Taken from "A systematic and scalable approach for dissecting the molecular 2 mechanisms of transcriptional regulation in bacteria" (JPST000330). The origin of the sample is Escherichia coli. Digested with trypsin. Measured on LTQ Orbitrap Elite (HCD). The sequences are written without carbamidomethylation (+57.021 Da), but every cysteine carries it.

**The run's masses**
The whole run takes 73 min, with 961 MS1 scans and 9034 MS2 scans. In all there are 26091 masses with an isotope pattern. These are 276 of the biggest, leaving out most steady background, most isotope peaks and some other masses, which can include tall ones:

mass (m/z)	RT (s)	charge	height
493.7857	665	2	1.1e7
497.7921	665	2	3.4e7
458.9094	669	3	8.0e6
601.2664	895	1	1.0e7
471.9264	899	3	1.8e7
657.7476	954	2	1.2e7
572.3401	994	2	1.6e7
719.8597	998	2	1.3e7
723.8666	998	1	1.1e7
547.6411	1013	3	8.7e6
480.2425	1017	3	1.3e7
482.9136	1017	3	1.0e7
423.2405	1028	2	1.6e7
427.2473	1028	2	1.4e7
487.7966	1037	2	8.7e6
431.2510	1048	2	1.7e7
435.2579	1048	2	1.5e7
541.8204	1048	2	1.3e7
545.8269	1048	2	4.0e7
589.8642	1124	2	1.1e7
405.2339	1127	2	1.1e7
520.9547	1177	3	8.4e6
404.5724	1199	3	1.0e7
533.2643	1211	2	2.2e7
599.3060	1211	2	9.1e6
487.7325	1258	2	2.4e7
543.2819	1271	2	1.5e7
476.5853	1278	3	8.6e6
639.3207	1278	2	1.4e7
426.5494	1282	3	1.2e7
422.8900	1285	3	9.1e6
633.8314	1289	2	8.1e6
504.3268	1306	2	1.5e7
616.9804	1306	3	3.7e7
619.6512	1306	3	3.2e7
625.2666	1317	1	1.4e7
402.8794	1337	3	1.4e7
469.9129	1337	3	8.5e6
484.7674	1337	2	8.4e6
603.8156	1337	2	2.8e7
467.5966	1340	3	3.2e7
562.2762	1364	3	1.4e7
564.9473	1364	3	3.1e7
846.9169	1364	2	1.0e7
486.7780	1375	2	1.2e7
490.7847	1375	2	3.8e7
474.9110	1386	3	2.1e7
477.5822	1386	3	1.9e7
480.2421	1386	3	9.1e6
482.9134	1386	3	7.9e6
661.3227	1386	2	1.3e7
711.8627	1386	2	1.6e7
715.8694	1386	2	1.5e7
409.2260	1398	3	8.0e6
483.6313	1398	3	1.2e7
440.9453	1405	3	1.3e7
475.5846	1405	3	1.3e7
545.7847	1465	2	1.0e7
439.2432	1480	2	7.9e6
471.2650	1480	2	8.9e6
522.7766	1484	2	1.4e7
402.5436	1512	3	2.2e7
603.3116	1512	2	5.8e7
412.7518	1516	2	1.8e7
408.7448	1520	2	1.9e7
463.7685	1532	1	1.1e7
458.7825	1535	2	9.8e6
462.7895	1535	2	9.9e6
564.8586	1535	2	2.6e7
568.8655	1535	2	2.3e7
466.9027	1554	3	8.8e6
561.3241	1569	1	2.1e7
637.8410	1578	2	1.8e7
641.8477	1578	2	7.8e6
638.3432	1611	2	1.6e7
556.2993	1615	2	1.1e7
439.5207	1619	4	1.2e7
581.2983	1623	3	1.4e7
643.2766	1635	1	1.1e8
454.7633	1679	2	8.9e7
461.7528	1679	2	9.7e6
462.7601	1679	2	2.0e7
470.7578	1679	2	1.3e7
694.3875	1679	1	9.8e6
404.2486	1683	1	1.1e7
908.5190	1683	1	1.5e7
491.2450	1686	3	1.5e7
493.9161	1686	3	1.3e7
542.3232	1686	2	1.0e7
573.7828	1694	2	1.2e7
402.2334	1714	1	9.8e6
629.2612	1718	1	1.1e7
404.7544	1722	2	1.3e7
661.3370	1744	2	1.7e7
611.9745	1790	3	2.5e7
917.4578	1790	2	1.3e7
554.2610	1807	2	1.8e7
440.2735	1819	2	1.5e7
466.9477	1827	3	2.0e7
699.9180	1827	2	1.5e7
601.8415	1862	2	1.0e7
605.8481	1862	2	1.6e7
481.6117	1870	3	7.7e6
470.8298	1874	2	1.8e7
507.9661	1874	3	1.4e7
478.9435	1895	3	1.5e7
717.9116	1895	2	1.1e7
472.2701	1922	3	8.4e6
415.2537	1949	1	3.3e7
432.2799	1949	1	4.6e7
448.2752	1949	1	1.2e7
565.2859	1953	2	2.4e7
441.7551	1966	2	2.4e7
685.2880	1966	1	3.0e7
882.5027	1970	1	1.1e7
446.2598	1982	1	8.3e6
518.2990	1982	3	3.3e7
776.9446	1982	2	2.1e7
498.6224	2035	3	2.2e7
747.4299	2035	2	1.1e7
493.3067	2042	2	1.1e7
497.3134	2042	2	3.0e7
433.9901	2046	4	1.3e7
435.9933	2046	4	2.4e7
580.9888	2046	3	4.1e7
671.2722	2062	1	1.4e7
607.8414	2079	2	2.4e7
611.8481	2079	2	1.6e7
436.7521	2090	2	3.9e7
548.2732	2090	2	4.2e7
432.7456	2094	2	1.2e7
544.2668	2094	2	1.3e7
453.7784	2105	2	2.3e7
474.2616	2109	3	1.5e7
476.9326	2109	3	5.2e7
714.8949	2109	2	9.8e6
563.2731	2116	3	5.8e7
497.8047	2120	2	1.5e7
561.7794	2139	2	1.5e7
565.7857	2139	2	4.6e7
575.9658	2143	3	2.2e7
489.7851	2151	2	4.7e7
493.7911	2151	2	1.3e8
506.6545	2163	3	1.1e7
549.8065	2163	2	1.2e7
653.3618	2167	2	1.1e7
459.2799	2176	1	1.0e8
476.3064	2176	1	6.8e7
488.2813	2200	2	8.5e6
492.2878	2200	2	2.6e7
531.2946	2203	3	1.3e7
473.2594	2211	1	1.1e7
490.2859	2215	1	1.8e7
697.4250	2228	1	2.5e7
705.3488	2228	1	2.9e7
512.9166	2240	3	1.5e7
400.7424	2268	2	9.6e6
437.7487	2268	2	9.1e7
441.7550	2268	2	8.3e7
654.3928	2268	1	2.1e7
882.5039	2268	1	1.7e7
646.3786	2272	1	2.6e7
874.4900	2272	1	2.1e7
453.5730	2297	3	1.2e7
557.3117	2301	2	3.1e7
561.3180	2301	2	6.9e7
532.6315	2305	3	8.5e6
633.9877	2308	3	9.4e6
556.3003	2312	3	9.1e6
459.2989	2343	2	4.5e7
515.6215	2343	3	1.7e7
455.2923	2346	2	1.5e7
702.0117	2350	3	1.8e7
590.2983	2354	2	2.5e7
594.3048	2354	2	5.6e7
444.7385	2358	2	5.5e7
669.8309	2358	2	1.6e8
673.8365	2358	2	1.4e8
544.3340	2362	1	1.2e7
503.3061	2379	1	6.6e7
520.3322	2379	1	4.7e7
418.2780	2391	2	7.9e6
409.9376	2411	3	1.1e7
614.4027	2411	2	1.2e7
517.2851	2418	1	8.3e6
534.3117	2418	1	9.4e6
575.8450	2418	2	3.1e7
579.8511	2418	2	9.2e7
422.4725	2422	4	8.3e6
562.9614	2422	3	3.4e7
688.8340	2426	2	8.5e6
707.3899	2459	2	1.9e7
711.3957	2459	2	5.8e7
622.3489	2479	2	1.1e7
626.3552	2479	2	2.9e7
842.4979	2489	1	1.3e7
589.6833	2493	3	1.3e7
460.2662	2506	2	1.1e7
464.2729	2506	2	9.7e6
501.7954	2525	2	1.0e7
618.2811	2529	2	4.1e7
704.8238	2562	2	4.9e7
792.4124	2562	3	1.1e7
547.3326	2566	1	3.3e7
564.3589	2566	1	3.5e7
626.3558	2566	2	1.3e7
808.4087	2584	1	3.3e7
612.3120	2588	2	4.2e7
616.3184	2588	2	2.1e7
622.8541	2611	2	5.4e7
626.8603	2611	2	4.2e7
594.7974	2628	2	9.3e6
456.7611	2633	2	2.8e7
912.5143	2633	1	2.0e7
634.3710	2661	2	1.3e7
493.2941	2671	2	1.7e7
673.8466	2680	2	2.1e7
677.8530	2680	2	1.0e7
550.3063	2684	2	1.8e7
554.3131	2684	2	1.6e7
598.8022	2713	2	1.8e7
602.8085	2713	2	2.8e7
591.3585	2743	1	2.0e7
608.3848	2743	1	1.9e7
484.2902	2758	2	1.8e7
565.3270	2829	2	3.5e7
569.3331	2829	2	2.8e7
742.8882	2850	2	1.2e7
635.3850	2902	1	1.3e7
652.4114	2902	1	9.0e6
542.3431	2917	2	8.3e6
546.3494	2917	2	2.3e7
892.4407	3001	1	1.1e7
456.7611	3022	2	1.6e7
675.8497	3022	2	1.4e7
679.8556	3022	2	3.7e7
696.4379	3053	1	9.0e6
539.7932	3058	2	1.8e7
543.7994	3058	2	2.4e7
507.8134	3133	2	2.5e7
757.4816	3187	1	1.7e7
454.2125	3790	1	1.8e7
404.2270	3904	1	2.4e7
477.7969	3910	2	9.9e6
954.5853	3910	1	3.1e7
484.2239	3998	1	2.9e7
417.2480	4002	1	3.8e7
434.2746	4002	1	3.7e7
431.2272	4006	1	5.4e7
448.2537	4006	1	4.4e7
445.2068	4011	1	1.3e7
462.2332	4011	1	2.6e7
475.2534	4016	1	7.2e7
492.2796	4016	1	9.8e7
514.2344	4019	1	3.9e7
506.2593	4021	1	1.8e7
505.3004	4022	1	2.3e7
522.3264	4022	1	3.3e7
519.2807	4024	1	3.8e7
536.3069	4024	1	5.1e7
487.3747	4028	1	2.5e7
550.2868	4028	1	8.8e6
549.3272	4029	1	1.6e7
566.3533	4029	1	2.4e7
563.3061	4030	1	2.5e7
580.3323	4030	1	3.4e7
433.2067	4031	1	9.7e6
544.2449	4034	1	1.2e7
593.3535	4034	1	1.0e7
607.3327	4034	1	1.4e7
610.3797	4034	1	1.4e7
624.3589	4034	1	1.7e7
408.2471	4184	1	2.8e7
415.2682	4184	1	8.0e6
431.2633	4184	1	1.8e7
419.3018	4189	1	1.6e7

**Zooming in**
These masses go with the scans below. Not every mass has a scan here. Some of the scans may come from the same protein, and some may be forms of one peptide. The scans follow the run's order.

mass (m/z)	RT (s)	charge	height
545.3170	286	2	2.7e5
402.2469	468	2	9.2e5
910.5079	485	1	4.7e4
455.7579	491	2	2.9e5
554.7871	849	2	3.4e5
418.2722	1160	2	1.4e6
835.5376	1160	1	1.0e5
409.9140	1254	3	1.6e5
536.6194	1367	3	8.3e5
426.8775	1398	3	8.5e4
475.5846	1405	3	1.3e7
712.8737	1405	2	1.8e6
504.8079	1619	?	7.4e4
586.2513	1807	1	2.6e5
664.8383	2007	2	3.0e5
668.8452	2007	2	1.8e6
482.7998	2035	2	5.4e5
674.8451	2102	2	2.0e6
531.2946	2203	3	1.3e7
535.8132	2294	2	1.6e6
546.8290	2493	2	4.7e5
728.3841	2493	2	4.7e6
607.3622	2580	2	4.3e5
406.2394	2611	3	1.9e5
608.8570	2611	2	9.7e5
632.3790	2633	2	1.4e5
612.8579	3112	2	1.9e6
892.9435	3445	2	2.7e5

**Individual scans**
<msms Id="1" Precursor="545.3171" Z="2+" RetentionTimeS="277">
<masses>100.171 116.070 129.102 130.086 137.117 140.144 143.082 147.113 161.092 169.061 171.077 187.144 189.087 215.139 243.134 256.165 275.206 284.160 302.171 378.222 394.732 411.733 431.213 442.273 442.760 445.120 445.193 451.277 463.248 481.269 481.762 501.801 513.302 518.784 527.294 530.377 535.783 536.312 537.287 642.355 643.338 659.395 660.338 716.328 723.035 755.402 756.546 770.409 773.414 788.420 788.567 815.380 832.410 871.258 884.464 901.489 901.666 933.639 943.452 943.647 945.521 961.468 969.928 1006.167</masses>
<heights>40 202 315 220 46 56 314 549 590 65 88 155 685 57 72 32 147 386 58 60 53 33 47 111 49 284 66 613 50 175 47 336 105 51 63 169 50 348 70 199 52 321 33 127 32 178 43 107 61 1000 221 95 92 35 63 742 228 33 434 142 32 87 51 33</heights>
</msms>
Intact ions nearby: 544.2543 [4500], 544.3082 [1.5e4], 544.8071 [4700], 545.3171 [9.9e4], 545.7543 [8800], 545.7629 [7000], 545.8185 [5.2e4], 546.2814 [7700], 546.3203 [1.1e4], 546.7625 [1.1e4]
Possible peptides:
  STIEERVKK: near certain, 99%
Peak assignments: y1-H2O (129.102) | y1-NH3 (130.086) | y1 (147.113) | a2 (161.092) | b2-H2O (171.077) | internal TI-CO (187.144) | b2 (189.087) | internal TI (215.139) | internal IE (243.134) | y2 (275.206) | b3-H2O (284.160) | b3 (302.171) | y6^2+ (394.732) | b4 (431.213) | y7-H2O^2+ (442.273) | y7-NH3^2+ (442.760) | y7^2+ (451.277) | y8^2+ (501.801) | y4 (530.377) | precursor-H2O^2+ (536.312)

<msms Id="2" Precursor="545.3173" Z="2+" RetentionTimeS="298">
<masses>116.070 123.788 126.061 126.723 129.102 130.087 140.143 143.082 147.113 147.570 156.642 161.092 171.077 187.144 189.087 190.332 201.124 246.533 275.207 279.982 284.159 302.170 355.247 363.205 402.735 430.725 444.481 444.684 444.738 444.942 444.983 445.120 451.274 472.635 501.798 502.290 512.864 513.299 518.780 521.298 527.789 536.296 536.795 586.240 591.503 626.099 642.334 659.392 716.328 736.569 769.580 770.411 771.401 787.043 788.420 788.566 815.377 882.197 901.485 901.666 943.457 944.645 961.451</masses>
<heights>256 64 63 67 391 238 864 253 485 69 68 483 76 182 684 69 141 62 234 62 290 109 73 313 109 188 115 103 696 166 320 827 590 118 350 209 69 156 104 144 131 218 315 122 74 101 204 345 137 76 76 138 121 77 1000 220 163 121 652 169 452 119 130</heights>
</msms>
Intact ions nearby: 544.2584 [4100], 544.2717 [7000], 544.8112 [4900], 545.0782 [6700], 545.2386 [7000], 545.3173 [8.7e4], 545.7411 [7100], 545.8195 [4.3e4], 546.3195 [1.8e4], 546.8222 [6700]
Same precursor as scan 1 and at about the same time. Recurring here: scan 1's b2, b3, y1, y2, y7^2+ and y8^2+.
Possible peptides:
  STIEERVKK: near certain, 99%
Peak assignments: y1-H2O (129.102) | y1-NH3 (130.087) | y1 (147.113) | a2 (161.092) | b2-H2O (171.077) | b2 (189.087) | y2 (275.207) | b3-H2O (284.159) | b3 (302.170) | y7^2+ (451.274) | y8^2+ (501.798) | precursor-NH3^2+ (536.795)

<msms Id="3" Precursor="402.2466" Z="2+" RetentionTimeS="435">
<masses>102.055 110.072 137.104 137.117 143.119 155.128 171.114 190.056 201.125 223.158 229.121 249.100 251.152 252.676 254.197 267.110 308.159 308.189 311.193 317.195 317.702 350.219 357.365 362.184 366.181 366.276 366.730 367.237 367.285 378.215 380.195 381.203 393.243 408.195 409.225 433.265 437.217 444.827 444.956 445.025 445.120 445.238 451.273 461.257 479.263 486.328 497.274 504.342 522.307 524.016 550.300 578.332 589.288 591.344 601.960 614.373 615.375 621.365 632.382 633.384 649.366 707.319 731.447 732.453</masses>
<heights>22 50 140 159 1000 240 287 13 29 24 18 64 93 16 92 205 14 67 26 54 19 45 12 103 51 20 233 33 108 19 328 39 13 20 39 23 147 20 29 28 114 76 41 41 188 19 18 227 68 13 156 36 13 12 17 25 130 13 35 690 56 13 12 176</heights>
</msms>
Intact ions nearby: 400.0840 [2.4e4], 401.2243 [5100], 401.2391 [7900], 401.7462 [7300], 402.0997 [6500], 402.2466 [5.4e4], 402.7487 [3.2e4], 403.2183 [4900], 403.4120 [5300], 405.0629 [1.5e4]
Possible peptides:
  AVEHLVK[+8.0142]: near certain, 99%
Peak assignments: imm. E (102.055) | imm. H (110.072) | y1-H2O (137.117) | a2 (143.119) | y1 (155.128) | b2 (171.114) | internal VE-CO (201.125) | internal HL-CO (223.158) | internal VE (229.121) | internal EH-H2O (249.100) | internal HL (251.152) | y4^2+ (252.676) | y2 (254.197) | internal EH (267.110) | y5-H2O^2+ (308.189) | y5^2+ (317.195) | y5^2+ isotope (317.702) | internal HLV (350.219) | internal EHL-H2O (362.184) | internal VEH (366.181) | y6^2+ (366.730) | y6^2+ isotope (367.237) | y3 (367.285) | internal EHL (380.195) | internal EHL isotope (381.203) | precursor-H2O^2+ (393.243) | a4 (409.225) | b4 (437.217) | internal VEHL (479.263) | y4-H2O (486.328) | y4 (504.342) | a5 (522.307) | b5 (550.300) | y5-H2O (615.375) | y5 (633.384) | b6 (649.366) | y6 (732.453)

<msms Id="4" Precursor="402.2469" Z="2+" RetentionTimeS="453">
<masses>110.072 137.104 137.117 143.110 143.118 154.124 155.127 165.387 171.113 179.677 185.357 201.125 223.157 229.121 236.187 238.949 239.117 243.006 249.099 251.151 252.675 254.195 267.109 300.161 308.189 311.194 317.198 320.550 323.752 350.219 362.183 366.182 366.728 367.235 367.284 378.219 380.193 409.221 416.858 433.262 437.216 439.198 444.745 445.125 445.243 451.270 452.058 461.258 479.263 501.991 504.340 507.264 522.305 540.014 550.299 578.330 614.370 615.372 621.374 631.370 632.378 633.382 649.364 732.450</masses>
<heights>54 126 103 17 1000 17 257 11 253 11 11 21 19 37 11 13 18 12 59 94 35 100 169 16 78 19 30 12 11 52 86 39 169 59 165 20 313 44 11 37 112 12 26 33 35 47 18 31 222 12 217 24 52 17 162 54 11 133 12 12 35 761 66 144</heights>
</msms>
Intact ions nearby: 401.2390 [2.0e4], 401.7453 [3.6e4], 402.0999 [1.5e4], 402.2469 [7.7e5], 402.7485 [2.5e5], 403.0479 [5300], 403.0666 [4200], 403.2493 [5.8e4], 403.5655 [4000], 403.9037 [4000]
Same precursor as scan 3 and at about the same time. The peaks in common include scan 3's y2, y3, y4, y4^2+, y5, y5^2+, y6 and y6^2+.
Possible peptides:
  AVEHLVK[+8.0142]: near certain, 99%
Peak assignments: imm. H (110.072) | y1-H2O (137.117) | a2 (143.118) | y1 (155.127) | b2 (171.113) | internal VE-CO (201.125) | internal HL-CO (223.157) | internal VE (229.121) | y2-H2O (236.187) | internal EH-CO (239.117) | internal EH-H2O (249.099) | internal HL (251.151) | y4^2+ (252.675) | y2 (254.195) | internal EH (267.109) | b3 (300.161) | y5-H2O^2+ (308.189) | y5^2+ (317.198) | internal HLV (350.219) | internal EHL-H2O (362.183) | internal VEH (366.182) | y6^2+ (366.728) | y6^2+ isotope (367.235) | y3 (367.284) | internal EHL (380.193) | a4 (409.221) | b4 (437.216) | internal VEHL (479.263) | y4 (504.340) | a5 (522.305) | b5 (550.299) | y5-H2O (615.372) | a6 (621.374) | y5 (633.382) | b6 (649.364) | y6 (732.450)

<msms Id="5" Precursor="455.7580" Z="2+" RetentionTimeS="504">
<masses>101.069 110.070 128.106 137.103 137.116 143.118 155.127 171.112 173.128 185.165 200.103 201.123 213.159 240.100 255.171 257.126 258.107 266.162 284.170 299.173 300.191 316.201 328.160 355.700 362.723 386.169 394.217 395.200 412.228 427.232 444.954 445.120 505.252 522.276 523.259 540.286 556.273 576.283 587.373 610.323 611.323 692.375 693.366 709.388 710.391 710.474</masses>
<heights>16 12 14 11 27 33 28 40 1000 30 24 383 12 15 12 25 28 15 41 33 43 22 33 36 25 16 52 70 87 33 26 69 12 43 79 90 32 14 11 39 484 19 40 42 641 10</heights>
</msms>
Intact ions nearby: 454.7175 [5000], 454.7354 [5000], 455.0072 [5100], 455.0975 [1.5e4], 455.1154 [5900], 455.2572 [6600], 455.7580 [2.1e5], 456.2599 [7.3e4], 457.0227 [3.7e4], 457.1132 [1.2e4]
Possible peptides:
  SLVAQQEK[+8.0142]: near certain, 99%
Peak assignments: imm. Q (101.069) | y1-H2O (137.116) | internal VA-CO (143.118) | y1 (155.127) | internal VA (171.112) | a2 (173.128) | internal LV-CO (185.165) | internal AQ (200.103) | b2 (201.123) | internal LV (213.159) | internal QE-H2O (240.100) | internal QQ (257.126) | internal QE (258.107) | y2-H2O (266.162) | y2 (284.170) | internal VAQ (299.173) | b3 (300.191) | internal AQQ (328.160) | y6^2+ (355.700) | internal QQE (386.169) | y3-H2O (394.217) | y3-NH3 (395.200) | y3 (412.228) | internal VAQQ (427.232) | y4-H2O (522.276) | y4-NH3 (523.259) | y4 (540.286) | b6-NH3 (610.323) | y5 (611.323) | y6-H2O (692.375) | y6-NH3 (693.366) | y6 (710.391)

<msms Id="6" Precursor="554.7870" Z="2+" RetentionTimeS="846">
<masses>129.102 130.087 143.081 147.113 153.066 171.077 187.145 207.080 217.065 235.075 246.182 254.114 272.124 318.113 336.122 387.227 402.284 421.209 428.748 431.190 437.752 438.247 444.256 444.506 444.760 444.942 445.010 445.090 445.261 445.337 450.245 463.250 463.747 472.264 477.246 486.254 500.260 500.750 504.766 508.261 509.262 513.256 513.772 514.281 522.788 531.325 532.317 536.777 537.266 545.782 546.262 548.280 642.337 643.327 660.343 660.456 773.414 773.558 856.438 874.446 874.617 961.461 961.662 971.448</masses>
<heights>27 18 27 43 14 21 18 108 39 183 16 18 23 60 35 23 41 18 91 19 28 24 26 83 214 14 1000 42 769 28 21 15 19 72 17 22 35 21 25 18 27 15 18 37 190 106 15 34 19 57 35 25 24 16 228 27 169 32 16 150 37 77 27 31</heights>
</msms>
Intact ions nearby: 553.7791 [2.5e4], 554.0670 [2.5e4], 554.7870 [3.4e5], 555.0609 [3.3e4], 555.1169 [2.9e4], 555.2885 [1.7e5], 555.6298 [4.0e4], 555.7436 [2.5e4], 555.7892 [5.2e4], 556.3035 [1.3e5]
Possible peptides:
  M[+15.9949]STIEERVK: near certain, 99%
Peak assignments: y1-H2O (129.102) | y1-NH3 (130.087) | y1 (147.113) | b2-CH4SO (171.077) | a2 (207.080) | b2-H2O (217.065) | b2 (235.075) | y2 (246.182) | b3-CH4SO (272.124) | b3-H2O (318.113) | b3 (336.122) | y6^2+ (387.227) | y3 (402.284) | y7-H2O^2+ (428.748) | b4-H2O (431.190) | y7^2+ (437.752) | y7^2+ isotope (438.247) | y8-H2O^2+ (472.264) | precursor-CH4SO^2+ (522.788) | y4 (531.325) | precursor-H2O^2+ (545.782)

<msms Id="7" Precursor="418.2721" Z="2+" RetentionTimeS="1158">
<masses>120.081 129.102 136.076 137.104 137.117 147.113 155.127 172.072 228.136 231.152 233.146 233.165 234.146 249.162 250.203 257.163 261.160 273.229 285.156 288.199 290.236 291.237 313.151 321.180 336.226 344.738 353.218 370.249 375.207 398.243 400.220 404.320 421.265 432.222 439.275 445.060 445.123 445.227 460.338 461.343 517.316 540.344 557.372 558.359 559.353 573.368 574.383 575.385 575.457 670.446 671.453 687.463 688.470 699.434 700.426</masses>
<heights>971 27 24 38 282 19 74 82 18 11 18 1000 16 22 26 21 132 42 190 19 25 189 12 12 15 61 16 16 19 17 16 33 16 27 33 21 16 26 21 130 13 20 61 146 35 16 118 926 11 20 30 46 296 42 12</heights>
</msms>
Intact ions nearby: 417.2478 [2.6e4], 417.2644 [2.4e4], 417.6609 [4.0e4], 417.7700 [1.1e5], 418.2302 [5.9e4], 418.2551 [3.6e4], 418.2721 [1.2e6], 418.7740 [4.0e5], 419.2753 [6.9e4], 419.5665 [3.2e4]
Possible peptides:
  FINGLK[+8.0142]K[+8.0142]: near certain, 99%
Peak assignments: imm. F (120.081) | y1-H2O (137.117) | y1 (155.127) | internal NG (172.072) | internal IN (228.136) | a2 (233.165) | internal LK[+8.0142] (250.203) | b2 (261.160) | y2-H2O (273.229) | internal ING (285.156) | y5^2+ (288.199) | y2 (291.237) | y6-NH3^2+ (336.226) | y6^2+ (344.738) | b3 (375.207) | internal INGL (398.243) | y3 (404.320) | internal NGLK[+8.0142] (421.265) | b4 (432.222) | y4 (461.343) | y5-NH3 (558.359) | y5-NH3 isotope (559.353) | y5 (575.385) | y6 (688.470)

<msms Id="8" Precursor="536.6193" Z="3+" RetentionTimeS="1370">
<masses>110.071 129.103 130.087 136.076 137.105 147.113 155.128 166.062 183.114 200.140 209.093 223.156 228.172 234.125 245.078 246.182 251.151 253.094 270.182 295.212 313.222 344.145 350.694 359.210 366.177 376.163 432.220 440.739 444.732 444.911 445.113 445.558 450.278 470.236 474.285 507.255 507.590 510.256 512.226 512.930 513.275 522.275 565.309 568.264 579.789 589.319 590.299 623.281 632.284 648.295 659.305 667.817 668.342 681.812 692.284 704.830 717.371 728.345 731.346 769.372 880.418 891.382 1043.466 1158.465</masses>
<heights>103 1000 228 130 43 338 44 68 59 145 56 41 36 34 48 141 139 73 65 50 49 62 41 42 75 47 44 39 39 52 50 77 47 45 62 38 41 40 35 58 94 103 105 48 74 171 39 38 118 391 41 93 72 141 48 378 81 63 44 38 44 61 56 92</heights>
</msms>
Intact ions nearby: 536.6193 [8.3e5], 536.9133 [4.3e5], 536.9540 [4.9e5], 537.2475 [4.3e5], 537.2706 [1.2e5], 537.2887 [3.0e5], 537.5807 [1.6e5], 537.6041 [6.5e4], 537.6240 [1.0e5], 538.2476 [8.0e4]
Possible peptides:
  AKLHDYYKDEVVK: near certain, 99%
Peak assignments: imm. H (110.071) | y1-H2O (129.103) | y1-NH3 (130.087) | imm. Y (136.076) | y1 (147.113) | b2-NH3 (183.114) | b2 (200.140) | internal LH-CO (223.156) | y2-H2O (228.172) | internal DE (245.078) | y2 (246.182) | internal LH (251.151) | internal HD (253.094) | b3-H2O (295.212) | b3 (313.222) | internal DEV (344.145) | y6-NH3^2+ (350.694) | y6^2+ (359.210) | internal LHD (366.177) | y7-NH3^2+ (432.220) | y7^2+ (440.739) | b4 (450.278) | y11^3+ (470.236) | y4 (474.285) | b8^2+ (510.256) | y12^3+ (512.930) | y8-H2O^2+ (513.275) | y8^2+ (522.275) | b5 (565.309) | y9^2+ (579.789) | y5 (589.319) | b10-H2O^2+ (623.281) | b10^2+ (632.284) | y10^2+ (648.295) | b11^2+ (681.812) | y11^2+ (704.830) | b6 (728.345) | b12^2+ (731.346)

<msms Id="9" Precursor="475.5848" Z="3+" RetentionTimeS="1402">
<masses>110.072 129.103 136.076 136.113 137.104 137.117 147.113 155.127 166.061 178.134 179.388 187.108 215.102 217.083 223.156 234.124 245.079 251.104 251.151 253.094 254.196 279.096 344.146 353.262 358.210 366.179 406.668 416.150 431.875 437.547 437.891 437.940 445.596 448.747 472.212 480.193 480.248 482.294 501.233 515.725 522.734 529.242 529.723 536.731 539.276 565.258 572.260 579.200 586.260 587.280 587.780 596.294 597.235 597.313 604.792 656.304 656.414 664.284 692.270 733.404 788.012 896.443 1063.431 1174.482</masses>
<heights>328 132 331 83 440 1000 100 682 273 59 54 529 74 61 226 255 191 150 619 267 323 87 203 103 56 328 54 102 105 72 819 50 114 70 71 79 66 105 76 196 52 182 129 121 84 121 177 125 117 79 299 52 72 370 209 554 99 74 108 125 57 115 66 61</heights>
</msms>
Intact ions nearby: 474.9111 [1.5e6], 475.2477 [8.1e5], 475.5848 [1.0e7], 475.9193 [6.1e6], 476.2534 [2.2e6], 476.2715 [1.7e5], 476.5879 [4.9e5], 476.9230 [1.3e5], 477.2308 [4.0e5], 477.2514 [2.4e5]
Possible peptides:
  LHDYYK[+8.0142]DEVVK[+8.0142]: near certain, 99%
Peak assignments: imm. H (110.072) | imm. Y (136.076) | y1-H2O (137.117) | y1 (155.127) | a2 (223.156) | b2 (251.151) | y2 (254.196) | y3 (353.262) | y6-H2O^2+ (358.210) | b3 (366.179) | internal HDY (416.150) | y7^2+ (448.747) | b7^2+ (472.212) | internal K[+8.0142]DEV (480.248) | y4 (482.294) | a4 (501.233) | b4 (529.242) | b8^2+ (536.731) | internal HDYY (579.200) | b9^2+ (586.260) | y9^2+ (587.780) | y5 (597.313) | y10^2+ (656.304) | b5 (692.270) | y6 (733.404)

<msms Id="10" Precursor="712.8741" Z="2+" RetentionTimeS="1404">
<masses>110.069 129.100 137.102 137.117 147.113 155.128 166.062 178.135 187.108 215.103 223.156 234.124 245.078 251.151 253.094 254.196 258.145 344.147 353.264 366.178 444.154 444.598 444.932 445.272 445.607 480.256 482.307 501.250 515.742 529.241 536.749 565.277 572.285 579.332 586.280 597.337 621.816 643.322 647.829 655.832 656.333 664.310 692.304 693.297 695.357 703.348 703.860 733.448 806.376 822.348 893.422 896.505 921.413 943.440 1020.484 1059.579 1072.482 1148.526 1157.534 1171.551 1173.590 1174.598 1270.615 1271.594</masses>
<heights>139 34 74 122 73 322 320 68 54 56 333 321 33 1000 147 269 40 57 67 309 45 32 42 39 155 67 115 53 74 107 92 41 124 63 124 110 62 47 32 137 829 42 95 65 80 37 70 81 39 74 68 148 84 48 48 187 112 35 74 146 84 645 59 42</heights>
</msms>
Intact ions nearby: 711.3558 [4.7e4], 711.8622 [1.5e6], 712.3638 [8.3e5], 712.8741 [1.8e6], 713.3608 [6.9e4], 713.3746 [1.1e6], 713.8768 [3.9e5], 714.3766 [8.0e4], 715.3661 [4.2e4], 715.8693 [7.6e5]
The same neutral mass as scan 9, at another charge and at about the same time. The peaks in common include scan 9's b2, b3, b4, y1, y2 and y3.
Possible peptides:
  LHDYYK[+8.0142]DEVVK[+8.0142]: near certain, 99%
Peak assignments: imm. H (110.069) | y1-H2O (137.117) | y1 (155.128) | a2 (223.156) | internal DE (245.078) | b2 (251.151) | internal HD (253.094) | y2 (254.196) | internal DEV (344.147) | y3 (353.264) | b3 (366.178) | internal K[+8.0142]DEV (480.256) | y4 (482.307) | a4 (501.250) | b4 (529.241) | b8^2+ (536.749) | y5-H2O (579.332) | b9^2+ (586.280) | y5 (597.337) | y10^2+ (656.333) | a5 (664.310) | b5 (692.304) | b5 isotope (693.297) | precursor-H2O^2+ (703.860) | y6 (733.448) | y7 (896.505) | b7 (943.440) | y8 (1059.579) | b8 (1072.482) | b9 (1171.551) | y9 (1174.598) | b10 (1270.615)

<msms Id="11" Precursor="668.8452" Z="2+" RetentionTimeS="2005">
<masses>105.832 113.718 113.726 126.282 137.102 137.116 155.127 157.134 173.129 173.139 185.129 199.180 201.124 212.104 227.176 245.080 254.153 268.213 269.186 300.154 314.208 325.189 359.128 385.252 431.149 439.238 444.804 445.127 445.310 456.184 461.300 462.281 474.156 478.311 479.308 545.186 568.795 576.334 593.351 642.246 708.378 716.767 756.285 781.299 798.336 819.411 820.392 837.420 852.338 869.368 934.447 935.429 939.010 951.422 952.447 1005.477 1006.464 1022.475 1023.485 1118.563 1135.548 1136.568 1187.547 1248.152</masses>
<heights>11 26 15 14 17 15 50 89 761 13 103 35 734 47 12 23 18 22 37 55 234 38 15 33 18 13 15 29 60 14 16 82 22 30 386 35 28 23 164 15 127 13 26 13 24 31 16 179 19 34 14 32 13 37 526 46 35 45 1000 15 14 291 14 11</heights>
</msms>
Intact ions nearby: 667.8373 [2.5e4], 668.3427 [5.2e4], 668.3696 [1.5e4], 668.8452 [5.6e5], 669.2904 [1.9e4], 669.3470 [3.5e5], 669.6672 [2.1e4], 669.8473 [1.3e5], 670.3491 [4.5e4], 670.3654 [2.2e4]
Possible peptides:
  SLIADEDNPNLK[+8.0142]: near certain, 99%
Peak assignments: y1-H2O (137.116) | y1 (155.127) | internal IA-CO (157.134) | a2 (173.129) | internal IA (185.129) | internal LI-CO (199.180) | b2 (201.124) | internal NP (212.104) | internal LI (227.176) | internal DE (245.080) | y2 (268.213) | internal IAD (300.154) | b3 (314.208) | internal PNL (325.189) | y4-H2O (461.300) | y4-NH3 (462.281) | y4 (479.308) | y5 (593.351) | y6 (708.378) | y7-H2O (819.411) | y7-NH3 (820.392) | y7 (837.420) | y8-NH3 (935.429) | y8 (952.447) | y9-H2O (1005.477) | y9-NH3 (1006.464) | y9 (1023.485) | y10-H2O (1118.563) | y10 (1136.568)

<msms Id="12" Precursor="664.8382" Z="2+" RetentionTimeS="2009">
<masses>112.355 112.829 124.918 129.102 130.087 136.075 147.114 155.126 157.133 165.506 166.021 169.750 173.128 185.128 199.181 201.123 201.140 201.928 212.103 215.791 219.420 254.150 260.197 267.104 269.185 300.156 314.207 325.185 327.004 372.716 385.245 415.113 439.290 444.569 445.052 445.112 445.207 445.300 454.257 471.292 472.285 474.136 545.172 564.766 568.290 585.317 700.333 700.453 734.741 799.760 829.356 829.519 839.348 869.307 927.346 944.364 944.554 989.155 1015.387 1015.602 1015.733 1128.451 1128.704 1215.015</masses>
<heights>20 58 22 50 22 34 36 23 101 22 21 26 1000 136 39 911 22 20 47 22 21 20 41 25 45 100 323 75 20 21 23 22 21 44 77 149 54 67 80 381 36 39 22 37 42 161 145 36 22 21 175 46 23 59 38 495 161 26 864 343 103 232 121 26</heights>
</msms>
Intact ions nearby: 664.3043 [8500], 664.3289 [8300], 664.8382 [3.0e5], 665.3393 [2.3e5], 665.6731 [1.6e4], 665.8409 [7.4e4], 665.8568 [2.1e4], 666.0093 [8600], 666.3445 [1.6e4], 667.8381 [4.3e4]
Relative to scan 11, the neutral mass is about 8.01 Da lighter. Recurring here: that scan's b2 and b3. Shifted by that mass: that scan's y1 to 147.114, y2 to 260.197, y4 to 471.292.
Possible peptides:
  SLIADEDNPNLK: near certain, 99%
Peak assignments: y1-H2O (129.102) | y1-NH3 (130.087) | y1 (147.114) | internal IA-CO (157.133) | a2 (173.128) | internal IA (185.128) | b2 (201.123) | internal NP (212.103) | y2 (260.197) | internal IAD (300.156) | b3 (314.207) | internal PNL (325.185) | b4 (385.245) | y4 (471.292)

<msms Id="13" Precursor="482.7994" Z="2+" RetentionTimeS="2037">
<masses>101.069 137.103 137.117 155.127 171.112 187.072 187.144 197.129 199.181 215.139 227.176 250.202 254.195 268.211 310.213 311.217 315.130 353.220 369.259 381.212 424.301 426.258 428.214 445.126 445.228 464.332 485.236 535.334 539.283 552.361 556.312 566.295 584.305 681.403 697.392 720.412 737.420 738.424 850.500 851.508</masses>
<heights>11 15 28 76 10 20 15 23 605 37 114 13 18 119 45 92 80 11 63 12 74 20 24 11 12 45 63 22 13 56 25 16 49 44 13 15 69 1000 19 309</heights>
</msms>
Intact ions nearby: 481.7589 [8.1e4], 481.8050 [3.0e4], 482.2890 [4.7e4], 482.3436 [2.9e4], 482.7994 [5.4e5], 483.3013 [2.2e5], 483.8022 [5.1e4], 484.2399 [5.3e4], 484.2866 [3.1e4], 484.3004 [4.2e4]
Possible peptides:
  IIGEQLGVK[+8.0142]: near certain, 99%
Peak assignments: imm. Q (101.069) | y1-H2O (137.117) | y1 (155.127) | internal IG (171.112) | internal GE (187.072) | a2 (199.181) | b2 (227.176) | y2 (254.195) | y3 (311.217) | internal GEQ (315.130) | y4 (424.301) | y8^2+ (426.258) | internal IGEQ (428.214) | y5-NH3 (535.334) | y5 (552.361) | y6 (681.403) | y7-H2O (720.412) | y7 (738.424) | y8 (851.508)

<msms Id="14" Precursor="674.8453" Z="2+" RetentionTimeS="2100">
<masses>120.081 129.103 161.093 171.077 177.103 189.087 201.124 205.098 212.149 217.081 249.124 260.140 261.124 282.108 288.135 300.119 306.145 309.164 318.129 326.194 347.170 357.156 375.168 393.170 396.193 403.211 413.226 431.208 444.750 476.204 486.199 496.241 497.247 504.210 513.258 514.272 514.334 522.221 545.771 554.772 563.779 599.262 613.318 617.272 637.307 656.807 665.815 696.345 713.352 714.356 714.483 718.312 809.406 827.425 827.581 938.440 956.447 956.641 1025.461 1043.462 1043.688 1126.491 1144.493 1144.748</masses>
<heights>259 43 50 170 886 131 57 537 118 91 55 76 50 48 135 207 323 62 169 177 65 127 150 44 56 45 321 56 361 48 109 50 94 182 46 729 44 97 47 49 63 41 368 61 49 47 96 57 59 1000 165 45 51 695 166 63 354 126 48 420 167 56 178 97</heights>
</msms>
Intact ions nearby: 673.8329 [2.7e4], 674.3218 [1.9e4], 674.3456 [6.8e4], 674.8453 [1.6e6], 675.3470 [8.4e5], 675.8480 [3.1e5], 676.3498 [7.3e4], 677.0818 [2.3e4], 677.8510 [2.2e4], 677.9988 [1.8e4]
Possible peptides:
  GFTSEITVTSNGK[+8.0142]: near certain, 99%
Peak assignments: imm. F (120.081) | internal TS-CO (161.093) | internal TS-H2O (171.077) | a2 (177.103) | internal TS (189.087) | internal TV (201.124) | b2 (205.098) | y2 (212.149) | internal SE (217.081) | internal FT (249.124) | b3-H2O (288.135) | internal TSE-H2O (300.119) | b3 (306.145) | y3-NH3 (309.164) | internal TSE (318.129) | y3 (326.194) | b4-H2O (375.168) | y4-NH3 (396.193) | y4 (413.226) | internal TSEI (431.208) | y5-NH3 (497.247) | b5-H2O (504.210) | y5 (514.272) | b5 (522.221)

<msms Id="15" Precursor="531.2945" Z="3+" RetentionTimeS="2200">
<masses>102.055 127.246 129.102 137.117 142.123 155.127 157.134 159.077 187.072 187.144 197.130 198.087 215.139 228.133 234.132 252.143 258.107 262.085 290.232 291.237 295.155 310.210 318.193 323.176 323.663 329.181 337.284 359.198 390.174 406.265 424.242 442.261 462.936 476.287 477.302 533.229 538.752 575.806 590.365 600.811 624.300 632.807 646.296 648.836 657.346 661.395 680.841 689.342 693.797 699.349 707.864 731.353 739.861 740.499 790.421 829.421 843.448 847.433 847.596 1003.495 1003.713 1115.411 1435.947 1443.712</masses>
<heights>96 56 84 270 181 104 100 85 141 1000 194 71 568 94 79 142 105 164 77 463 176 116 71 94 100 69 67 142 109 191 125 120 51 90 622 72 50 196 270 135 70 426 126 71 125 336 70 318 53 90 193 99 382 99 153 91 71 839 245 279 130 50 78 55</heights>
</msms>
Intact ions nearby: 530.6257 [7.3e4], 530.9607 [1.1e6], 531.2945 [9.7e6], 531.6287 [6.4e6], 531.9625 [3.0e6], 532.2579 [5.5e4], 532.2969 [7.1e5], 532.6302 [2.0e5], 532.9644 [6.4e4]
Possible peptides:
  ITLNM[+15.9949]GVGEAIADK[+8.0142]K[+8.0142]: near certain, 99%
Peak assignments: imm. E (102.055) | y1-H2O (137.117) | y1 (155.127) | a2 (187.144) | b2-H2O (197.130) | b2 (215.139) | internal GEA (258.107) | y2 (291.237) | b3-H2O (310.210) | internal ADK[+8.0142] (323.176) | internal TLN (329.181) | y3 (406.265) | y8^2+ (424.242) | b4 (442.261) | y4 (477.302) | y11^2+ (575.806) | y5 (590.365) | y12-NH3^2+ (624.300) | y12^2+ (632.807) | y13-NH3^2+ (680.841)

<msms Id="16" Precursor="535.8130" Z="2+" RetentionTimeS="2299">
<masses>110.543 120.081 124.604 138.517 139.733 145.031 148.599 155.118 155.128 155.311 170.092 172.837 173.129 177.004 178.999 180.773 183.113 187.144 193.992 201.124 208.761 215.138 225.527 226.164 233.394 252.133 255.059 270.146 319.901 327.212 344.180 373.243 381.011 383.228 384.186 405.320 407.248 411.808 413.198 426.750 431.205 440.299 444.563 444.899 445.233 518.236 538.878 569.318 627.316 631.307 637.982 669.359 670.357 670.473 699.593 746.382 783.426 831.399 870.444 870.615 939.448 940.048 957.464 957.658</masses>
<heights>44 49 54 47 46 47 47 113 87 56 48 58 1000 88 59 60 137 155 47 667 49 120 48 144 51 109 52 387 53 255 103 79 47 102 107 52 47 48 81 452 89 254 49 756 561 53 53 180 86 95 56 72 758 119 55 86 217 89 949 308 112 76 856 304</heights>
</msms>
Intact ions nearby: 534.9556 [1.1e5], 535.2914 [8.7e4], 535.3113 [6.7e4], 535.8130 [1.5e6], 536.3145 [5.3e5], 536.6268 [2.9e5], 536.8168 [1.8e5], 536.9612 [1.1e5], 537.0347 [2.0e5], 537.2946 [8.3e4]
Possible peptides:
  LSSLTELTAK[+8.0142]: near certain, 99%
Peak assignments: y1 (155.128) | a2 (173.129) | b2-H2O (183.113) | b2 (201.124) | y2 (226.164) | b3-H2O (270.146) | y3 (327.212) | internal LTE (344.180) | b4-H2O (383.228) | y8-H2O^2+ (426.750) | y4 (440.299) | internal TELT (445.233)

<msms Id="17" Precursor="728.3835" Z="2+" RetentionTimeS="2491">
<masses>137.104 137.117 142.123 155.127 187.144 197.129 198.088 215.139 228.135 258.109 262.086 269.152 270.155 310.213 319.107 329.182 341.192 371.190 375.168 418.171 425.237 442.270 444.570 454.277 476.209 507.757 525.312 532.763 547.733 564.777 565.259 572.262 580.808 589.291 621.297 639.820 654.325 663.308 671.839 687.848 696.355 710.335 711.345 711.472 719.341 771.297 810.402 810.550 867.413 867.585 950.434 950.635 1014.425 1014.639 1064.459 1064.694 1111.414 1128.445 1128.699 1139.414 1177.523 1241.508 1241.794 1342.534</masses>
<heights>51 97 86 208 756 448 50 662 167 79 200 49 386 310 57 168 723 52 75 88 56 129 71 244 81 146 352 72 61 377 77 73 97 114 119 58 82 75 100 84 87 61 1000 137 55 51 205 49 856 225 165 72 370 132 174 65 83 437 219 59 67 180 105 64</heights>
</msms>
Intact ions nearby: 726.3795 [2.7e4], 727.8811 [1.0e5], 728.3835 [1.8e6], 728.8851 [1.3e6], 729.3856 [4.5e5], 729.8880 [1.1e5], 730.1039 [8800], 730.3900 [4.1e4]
Relative to scan 15, the neutral mass is about 136.11 Da lighter. Shared peaks include that scan's b2, b4 and y1. Shifted by that mass, divided by the ion's charge: that scan's y3 to 270.155 (y2 here), y4 to 341.192 (y3 here), y11^2+ to 507.757 (y10^2+ here).
Possible peptides:
  ITLNM[+15.9949]GVGEAIADK[+8.0142]: near certain, 99%
Peak assignments: y1-H2O (137.117) | y1 (155.127) | a2 (187.144) | b2-H2O (197.129) | b2 (215.139) | internal LN (228.135) | internal GEA (258.109) | internal NM[+15.9949] (262.086) | y2 (270.155) | b3-H2O (310.213) | internal NM[+15.9949]G (319.107) | internal TLN (329.182) | y3 (341.192) | internal GEAI (371.190) | internal LNM[+15.9949] (375.168) | internal NM[+15.9949]GV (418.171) | b4-NH3 (425.237) | b4 (442.270) | y4 (454.277) | y10^2+ (507.757) | y5 (525.312) | y11^2+ (564.777) | y13^2+ (671.839)

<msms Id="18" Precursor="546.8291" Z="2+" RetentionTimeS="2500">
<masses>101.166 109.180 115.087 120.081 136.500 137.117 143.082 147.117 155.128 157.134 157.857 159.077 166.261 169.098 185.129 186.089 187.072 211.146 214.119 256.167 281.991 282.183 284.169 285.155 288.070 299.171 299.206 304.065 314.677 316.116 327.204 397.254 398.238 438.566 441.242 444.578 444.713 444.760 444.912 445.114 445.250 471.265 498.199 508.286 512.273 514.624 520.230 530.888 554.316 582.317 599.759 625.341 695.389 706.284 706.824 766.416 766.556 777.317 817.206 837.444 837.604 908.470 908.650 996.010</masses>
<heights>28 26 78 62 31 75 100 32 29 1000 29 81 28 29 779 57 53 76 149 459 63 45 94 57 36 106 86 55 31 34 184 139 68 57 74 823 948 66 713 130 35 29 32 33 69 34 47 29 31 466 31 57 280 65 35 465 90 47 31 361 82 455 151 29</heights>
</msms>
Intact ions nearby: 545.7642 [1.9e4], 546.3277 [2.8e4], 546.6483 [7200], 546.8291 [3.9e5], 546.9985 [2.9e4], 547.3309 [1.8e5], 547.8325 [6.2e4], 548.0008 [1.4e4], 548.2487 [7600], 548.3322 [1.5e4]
Possible peptides:
  ALAAALGQIEK[+8.0142]: near certain, 99%
Peak assignments: y1-H2O (137.117) | y1 (155.128) | a2 (157.134) | b2 (185.129) | internal AAA (214.119) | b3 (256.167) | y2 (284.169) | internal LGQ (299.171) | a4 (299.206) | b4 (327.204) | y3 (397.254) | b5 (398.238) | y4-NH3 (508.286)

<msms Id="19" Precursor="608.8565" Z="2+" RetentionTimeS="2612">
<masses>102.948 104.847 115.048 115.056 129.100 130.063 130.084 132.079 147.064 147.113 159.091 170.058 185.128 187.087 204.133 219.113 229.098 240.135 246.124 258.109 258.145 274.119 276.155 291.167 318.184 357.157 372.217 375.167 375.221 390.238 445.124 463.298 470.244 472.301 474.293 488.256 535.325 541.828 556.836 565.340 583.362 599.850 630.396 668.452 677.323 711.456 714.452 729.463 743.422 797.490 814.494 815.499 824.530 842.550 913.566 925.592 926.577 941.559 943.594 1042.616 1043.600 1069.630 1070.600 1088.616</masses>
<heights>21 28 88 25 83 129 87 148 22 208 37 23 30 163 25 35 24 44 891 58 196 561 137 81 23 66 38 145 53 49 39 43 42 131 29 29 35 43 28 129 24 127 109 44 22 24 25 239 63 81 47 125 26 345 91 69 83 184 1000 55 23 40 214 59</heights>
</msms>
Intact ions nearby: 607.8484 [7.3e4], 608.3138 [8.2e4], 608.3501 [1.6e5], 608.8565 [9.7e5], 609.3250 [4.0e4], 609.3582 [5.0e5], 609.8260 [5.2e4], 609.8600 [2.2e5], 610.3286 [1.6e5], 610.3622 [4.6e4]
Possible peptides:
  SWTLVRVVEK: near certain, 99%
Peak assignments: y1-H2O (129.100) | y1-NH3 (130.084) | y1 (147.113) | imm. W (159.091) | a2 (246.124) | y2-H2O (258.145) | b2 (274.119) | y2 (276.155) | b3-H2O (357.157) | b6^2+ (372.217) | b3 (375.167) | y3 (375.221) | y8-H2O^2+ (463.298) | b4-H2O (470.244) | y8^2+ (472.301) | y4 (474.293) | b4 (488.256) | y9^2+ (565.340) | precursor-H2O^2+ (599.850) | y5 (630.396) | y6-H2O (711.456) | y6 (729.463) | b6 (743.422) | y7-H2O (824.530) | y7 (842.550) | a8 (913.566) | y8-H2O (925.592) | y8-NH3 (926.577) | b8 (941.559) | y8 (943.594) | a9 (1042.616) | b9 (1070.600)

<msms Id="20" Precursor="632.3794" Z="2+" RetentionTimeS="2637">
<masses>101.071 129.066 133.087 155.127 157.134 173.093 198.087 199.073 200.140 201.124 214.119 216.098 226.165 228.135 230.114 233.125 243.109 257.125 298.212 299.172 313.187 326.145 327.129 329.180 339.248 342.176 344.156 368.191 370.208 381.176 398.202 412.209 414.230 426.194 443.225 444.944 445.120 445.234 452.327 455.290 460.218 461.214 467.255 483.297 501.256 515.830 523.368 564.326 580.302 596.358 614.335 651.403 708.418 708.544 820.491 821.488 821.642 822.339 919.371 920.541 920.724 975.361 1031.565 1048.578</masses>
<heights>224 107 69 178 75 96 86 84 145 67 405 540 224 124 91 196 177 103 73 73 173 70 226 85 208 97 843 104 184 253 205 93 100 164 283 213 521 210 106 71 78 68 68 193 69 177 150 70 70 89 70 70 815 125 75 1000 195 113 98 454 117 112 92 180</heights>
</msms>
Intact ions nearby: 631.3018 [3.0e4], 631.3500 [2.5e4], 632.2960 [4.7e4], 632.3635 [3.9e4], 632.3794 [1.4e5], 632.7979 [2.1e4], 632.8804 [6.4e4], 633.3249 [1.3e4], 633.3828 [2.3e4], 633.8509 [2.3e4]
Possible peptides:
  TNQVLGQALLAK[+8.0142]: near certain, 99%
Peak assignments: imm. Q (101.071) | y1 (155.127) | b2-H2O (198.087) | b2-NH3 (199.073) | b2 (216.098) | y2 (226.165) | internal GQA (257.125) | internal ALL (298.212) | internal LGQ (299.172) | internal QAL (313.187) | b3-H2O (326.145) | b3-NH3 (327.129) | y3 (339.248) | internal NQV (342.176) | b3 (344.156) | internal LGQA (370.208) | b4-NH3 (426.194) | b4 (443.225) | y4 (452.327) | y5 (523.368)

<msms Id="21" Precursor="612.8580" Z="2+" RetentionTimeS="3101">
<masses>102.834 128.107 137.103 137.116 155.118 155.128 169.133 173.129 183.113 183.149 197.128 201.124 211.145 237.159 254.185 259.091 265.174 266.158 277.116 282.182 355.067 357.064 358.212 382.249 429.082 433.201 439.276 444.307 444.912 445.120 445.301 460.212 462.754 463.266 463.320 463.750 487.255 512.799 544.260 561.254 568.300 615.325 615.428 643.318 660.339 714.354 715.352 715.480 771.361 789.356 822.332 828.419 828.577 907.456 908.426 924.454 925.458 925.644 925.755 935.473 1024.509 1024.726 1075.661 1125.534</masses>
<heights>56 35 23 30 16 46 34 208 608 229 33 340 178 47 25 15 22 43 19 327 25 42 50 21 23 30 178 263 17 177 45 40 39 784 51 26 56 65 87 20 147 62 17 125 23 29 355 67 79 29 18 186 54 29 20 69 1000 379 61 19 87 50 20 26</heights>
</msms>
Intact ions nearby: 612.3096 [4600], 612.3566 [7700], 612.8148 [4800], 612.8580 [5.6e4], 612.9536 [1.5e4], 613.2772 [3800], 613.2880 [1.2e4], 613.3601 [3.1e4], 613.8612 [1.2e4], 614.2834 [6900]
Possible peptides:
  VTVPLFEGVQK[+8.0142]: near certain, 99%
Peak assignments: y1-H2O (137.116) | y1 (155.128) | a2 (173.129) | b2-H2O (183.113) | b2 (201.124) | y2-H2O (265.174) | y2-NH3 (266.158) | b3-H2O (282.182) | internal PLF (358.212) | y3 (382.249) | y4 (439.276) | y8^2+ (463.266) | internal PLFE (487.255) | y9^2+ (512.799)

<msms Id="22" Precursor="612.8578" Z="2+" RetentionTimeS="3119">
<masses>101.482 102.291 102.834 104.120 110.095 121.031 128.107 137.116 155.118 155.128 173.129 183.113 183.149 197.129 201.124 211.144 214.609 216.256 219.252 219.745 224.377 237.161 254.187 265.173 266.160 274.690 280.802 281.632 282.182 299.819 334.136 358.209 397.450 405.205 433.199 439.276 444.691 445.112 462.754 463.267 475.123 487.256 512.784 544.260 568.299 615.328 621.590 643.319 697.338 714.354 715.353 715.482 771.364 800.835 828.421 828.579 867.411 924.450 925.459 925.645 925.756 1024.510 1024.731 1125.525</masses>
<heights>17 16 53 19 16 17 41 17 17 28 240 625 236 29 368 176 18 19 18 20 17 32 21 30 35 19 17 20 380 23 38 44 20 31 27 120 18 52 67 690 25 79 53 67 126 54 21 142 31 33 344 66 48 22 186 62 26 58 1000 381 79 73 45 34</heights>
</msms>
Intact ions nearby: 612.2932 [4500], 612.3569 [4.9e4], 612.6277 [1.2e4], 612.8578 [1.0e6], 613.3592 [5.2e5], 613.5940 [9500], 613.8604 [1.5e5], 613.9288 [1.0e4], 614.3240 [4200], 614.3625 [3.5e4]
The same precursor as scan 21 and at about the same time. The peaks in common include that scan's b2, y1, y4 and y8^2+.
Possible peptides:
  VTVPLFEGVQK[+8.0142]: near certain, 99%
Peak assignments: y1-H2O (137.116) | y1 (155.128) | a2 (173.129) | b2-H2O (183.113) | internal PL-CO (183.149) | internal VP (197.129) | b2 (201.124) | internal PL (211.144) | y2-H2O (265.173) | y2-NH3 (266.160) | b3-H2O (282.182) | internal FEG (334.136) | internal PLF (358.209) | y4 (439.276) | y8^2+ (463.267) | internal PLFE (487.256)

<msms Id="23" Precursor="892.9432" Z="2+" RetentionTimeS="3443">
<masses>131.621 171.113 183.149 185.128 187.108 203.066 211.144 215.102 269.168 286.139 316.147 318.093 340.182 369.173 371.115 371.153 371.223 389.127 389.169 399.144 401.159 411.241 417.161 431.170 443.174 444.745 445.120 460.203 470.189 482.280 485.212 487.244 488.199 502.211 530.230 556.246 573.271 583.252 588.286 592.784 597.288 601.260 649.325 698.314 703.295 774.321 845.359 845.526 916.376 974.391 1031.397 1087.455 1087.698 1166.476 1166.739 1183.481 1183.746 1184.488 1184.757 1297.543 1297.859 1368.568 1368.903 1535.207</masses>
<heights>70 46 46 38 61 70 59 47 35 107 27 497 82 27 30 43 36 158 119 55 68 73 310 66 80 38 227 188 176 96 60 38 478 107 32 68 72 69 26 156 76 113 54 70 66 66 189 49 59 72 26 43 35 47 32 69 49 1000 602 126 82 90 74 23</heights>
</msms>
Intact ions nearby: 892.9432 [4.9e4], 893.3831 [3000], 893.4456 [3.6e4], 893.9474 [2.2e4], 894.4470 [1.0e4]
Possible peptides:
  SDDVALPLEFTDAAANK[+8.0142]: near certain, 99%
Peak assignments: b2 (203.066) | y2 (269.168) | internal DVA (286.139) | b3 (318.093) | internal PLE (340.182) | a4 (389.169) | b4-H2O (399.144) | internal DDVA (401.159) | y4 (411.241) | b4 (417.161) | a5 (460.203) | b5-H2O (470.189) | y5 (482.280) | internal PLEF (487.244) | b5 (488.199) | b6-H2O (583.252) | y11^2+ (592.784) | y6 (597.288) | b6 (601.260) | y12^2+ (649.325) | b7 (698.314)

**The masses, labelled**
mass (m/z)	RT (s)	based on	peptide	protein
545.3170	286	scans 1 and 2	STIEERVKK	acpP
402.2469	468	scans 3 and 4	AVEHLVK[+8.0142]	ptsH
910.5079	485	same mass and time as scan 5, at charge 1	SLVAQQEK[+8.0142]	dsbA
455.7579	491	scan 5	SLVAQQEK[+8.0142]	dsbA
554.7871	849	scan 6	M[+15.9949]STIEERVK	acpP
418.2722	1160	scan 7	FINGLK[+8.0142]K[+8.0142]	rplT
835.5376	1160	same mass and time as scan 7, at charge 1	FINGLK[+8.0142]K[+8.0142]	rplT
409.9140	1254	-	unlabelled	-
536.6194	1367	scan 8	AKLHDYYKDEVVK	rplE
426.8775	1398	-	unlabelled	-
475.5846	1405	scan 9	LHDYYK[+8.0142]DEVVK[+8.0142]	rplE
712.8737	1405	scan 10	LHDYYK[+8.0142]DEVVK[+8.0142]	rplE
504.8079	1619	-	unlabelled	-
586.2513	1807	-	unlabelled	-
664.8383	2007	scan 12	SLIADEDNPNLK	erpA
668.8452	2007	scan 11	SLIADEDNPNLK[+8.0142]	erpA
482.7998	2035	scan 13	IIGEQLGVK[+8.0142]	acpP
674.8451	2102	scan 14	GFTSEITVTSNGK[+8.0142]	ptsH
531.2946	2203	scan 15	ITLNM[+15.9949]GVGEAIADK[+8.0142]K[+8.0142]	rplE
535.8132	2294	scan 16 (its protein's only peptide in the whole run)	LSSLTELTAK[+8.0142]	hxpB (rests on one peptide)
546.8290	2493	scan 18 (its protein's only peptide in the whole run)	ALAAALGQIEK[+8.0142]	recA (rests on one peptide)
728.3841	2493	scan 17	ITLNM[+15.9949]GVGEAIADK[+8.0142]	rplE
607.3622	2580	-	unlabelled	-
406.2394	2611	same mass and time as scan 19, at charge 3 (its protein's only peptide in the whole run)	SWTLVRVVEK	rpsQ (rests on one peptide)
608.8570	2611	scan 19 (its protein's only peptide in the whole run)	SWTLVRVVEK	rpsQ (rests on one peptide)
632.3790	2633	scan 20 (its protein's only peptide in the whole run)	TNQVLGQALLAK[+8.0142]	trpB (rests on one peptide)
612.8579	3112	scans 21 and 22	VTVPLFEGVQK[+8.0142]	dsbA
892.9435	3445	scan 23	SDDVALPLEFTDAAANK[+8.0142]	erpA

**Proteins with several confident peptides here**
- Scans 1, 2, 6 and 13: 3 peptides of Acyl carrier protein (acpP, P0A6B0). These scans cover residues 1-19 of its 78 residues.
- Scans 3, 4 and 14: 2 peptides of Phosphocarrier protein HPr (ptsH, P0AA06). These scans cover residues 28-40 and 73-79 of its 85 residues.
- Scans 5, 21 and 22: 2 peptides of Thiol:disulfide interchange protein DsbA (dsbA, P0AEG5). These scans cover residues 107-117 and 152-159 of its 208 residues.
- Scans 8, 9, 10, 15 and 17: 4 peptides of Large ribosomal subunit protein uL5 (rplE, P62401). These scans cover residues 2-14 and 34-48 of its 179 residues.
- Scans 11, 12 and 23: 2 peptides of Iron-sulfur cluster insertion protein ErpA (erpA, P0ACC5). These scans cover residues 2-18 and 21-32 of its 114 residues.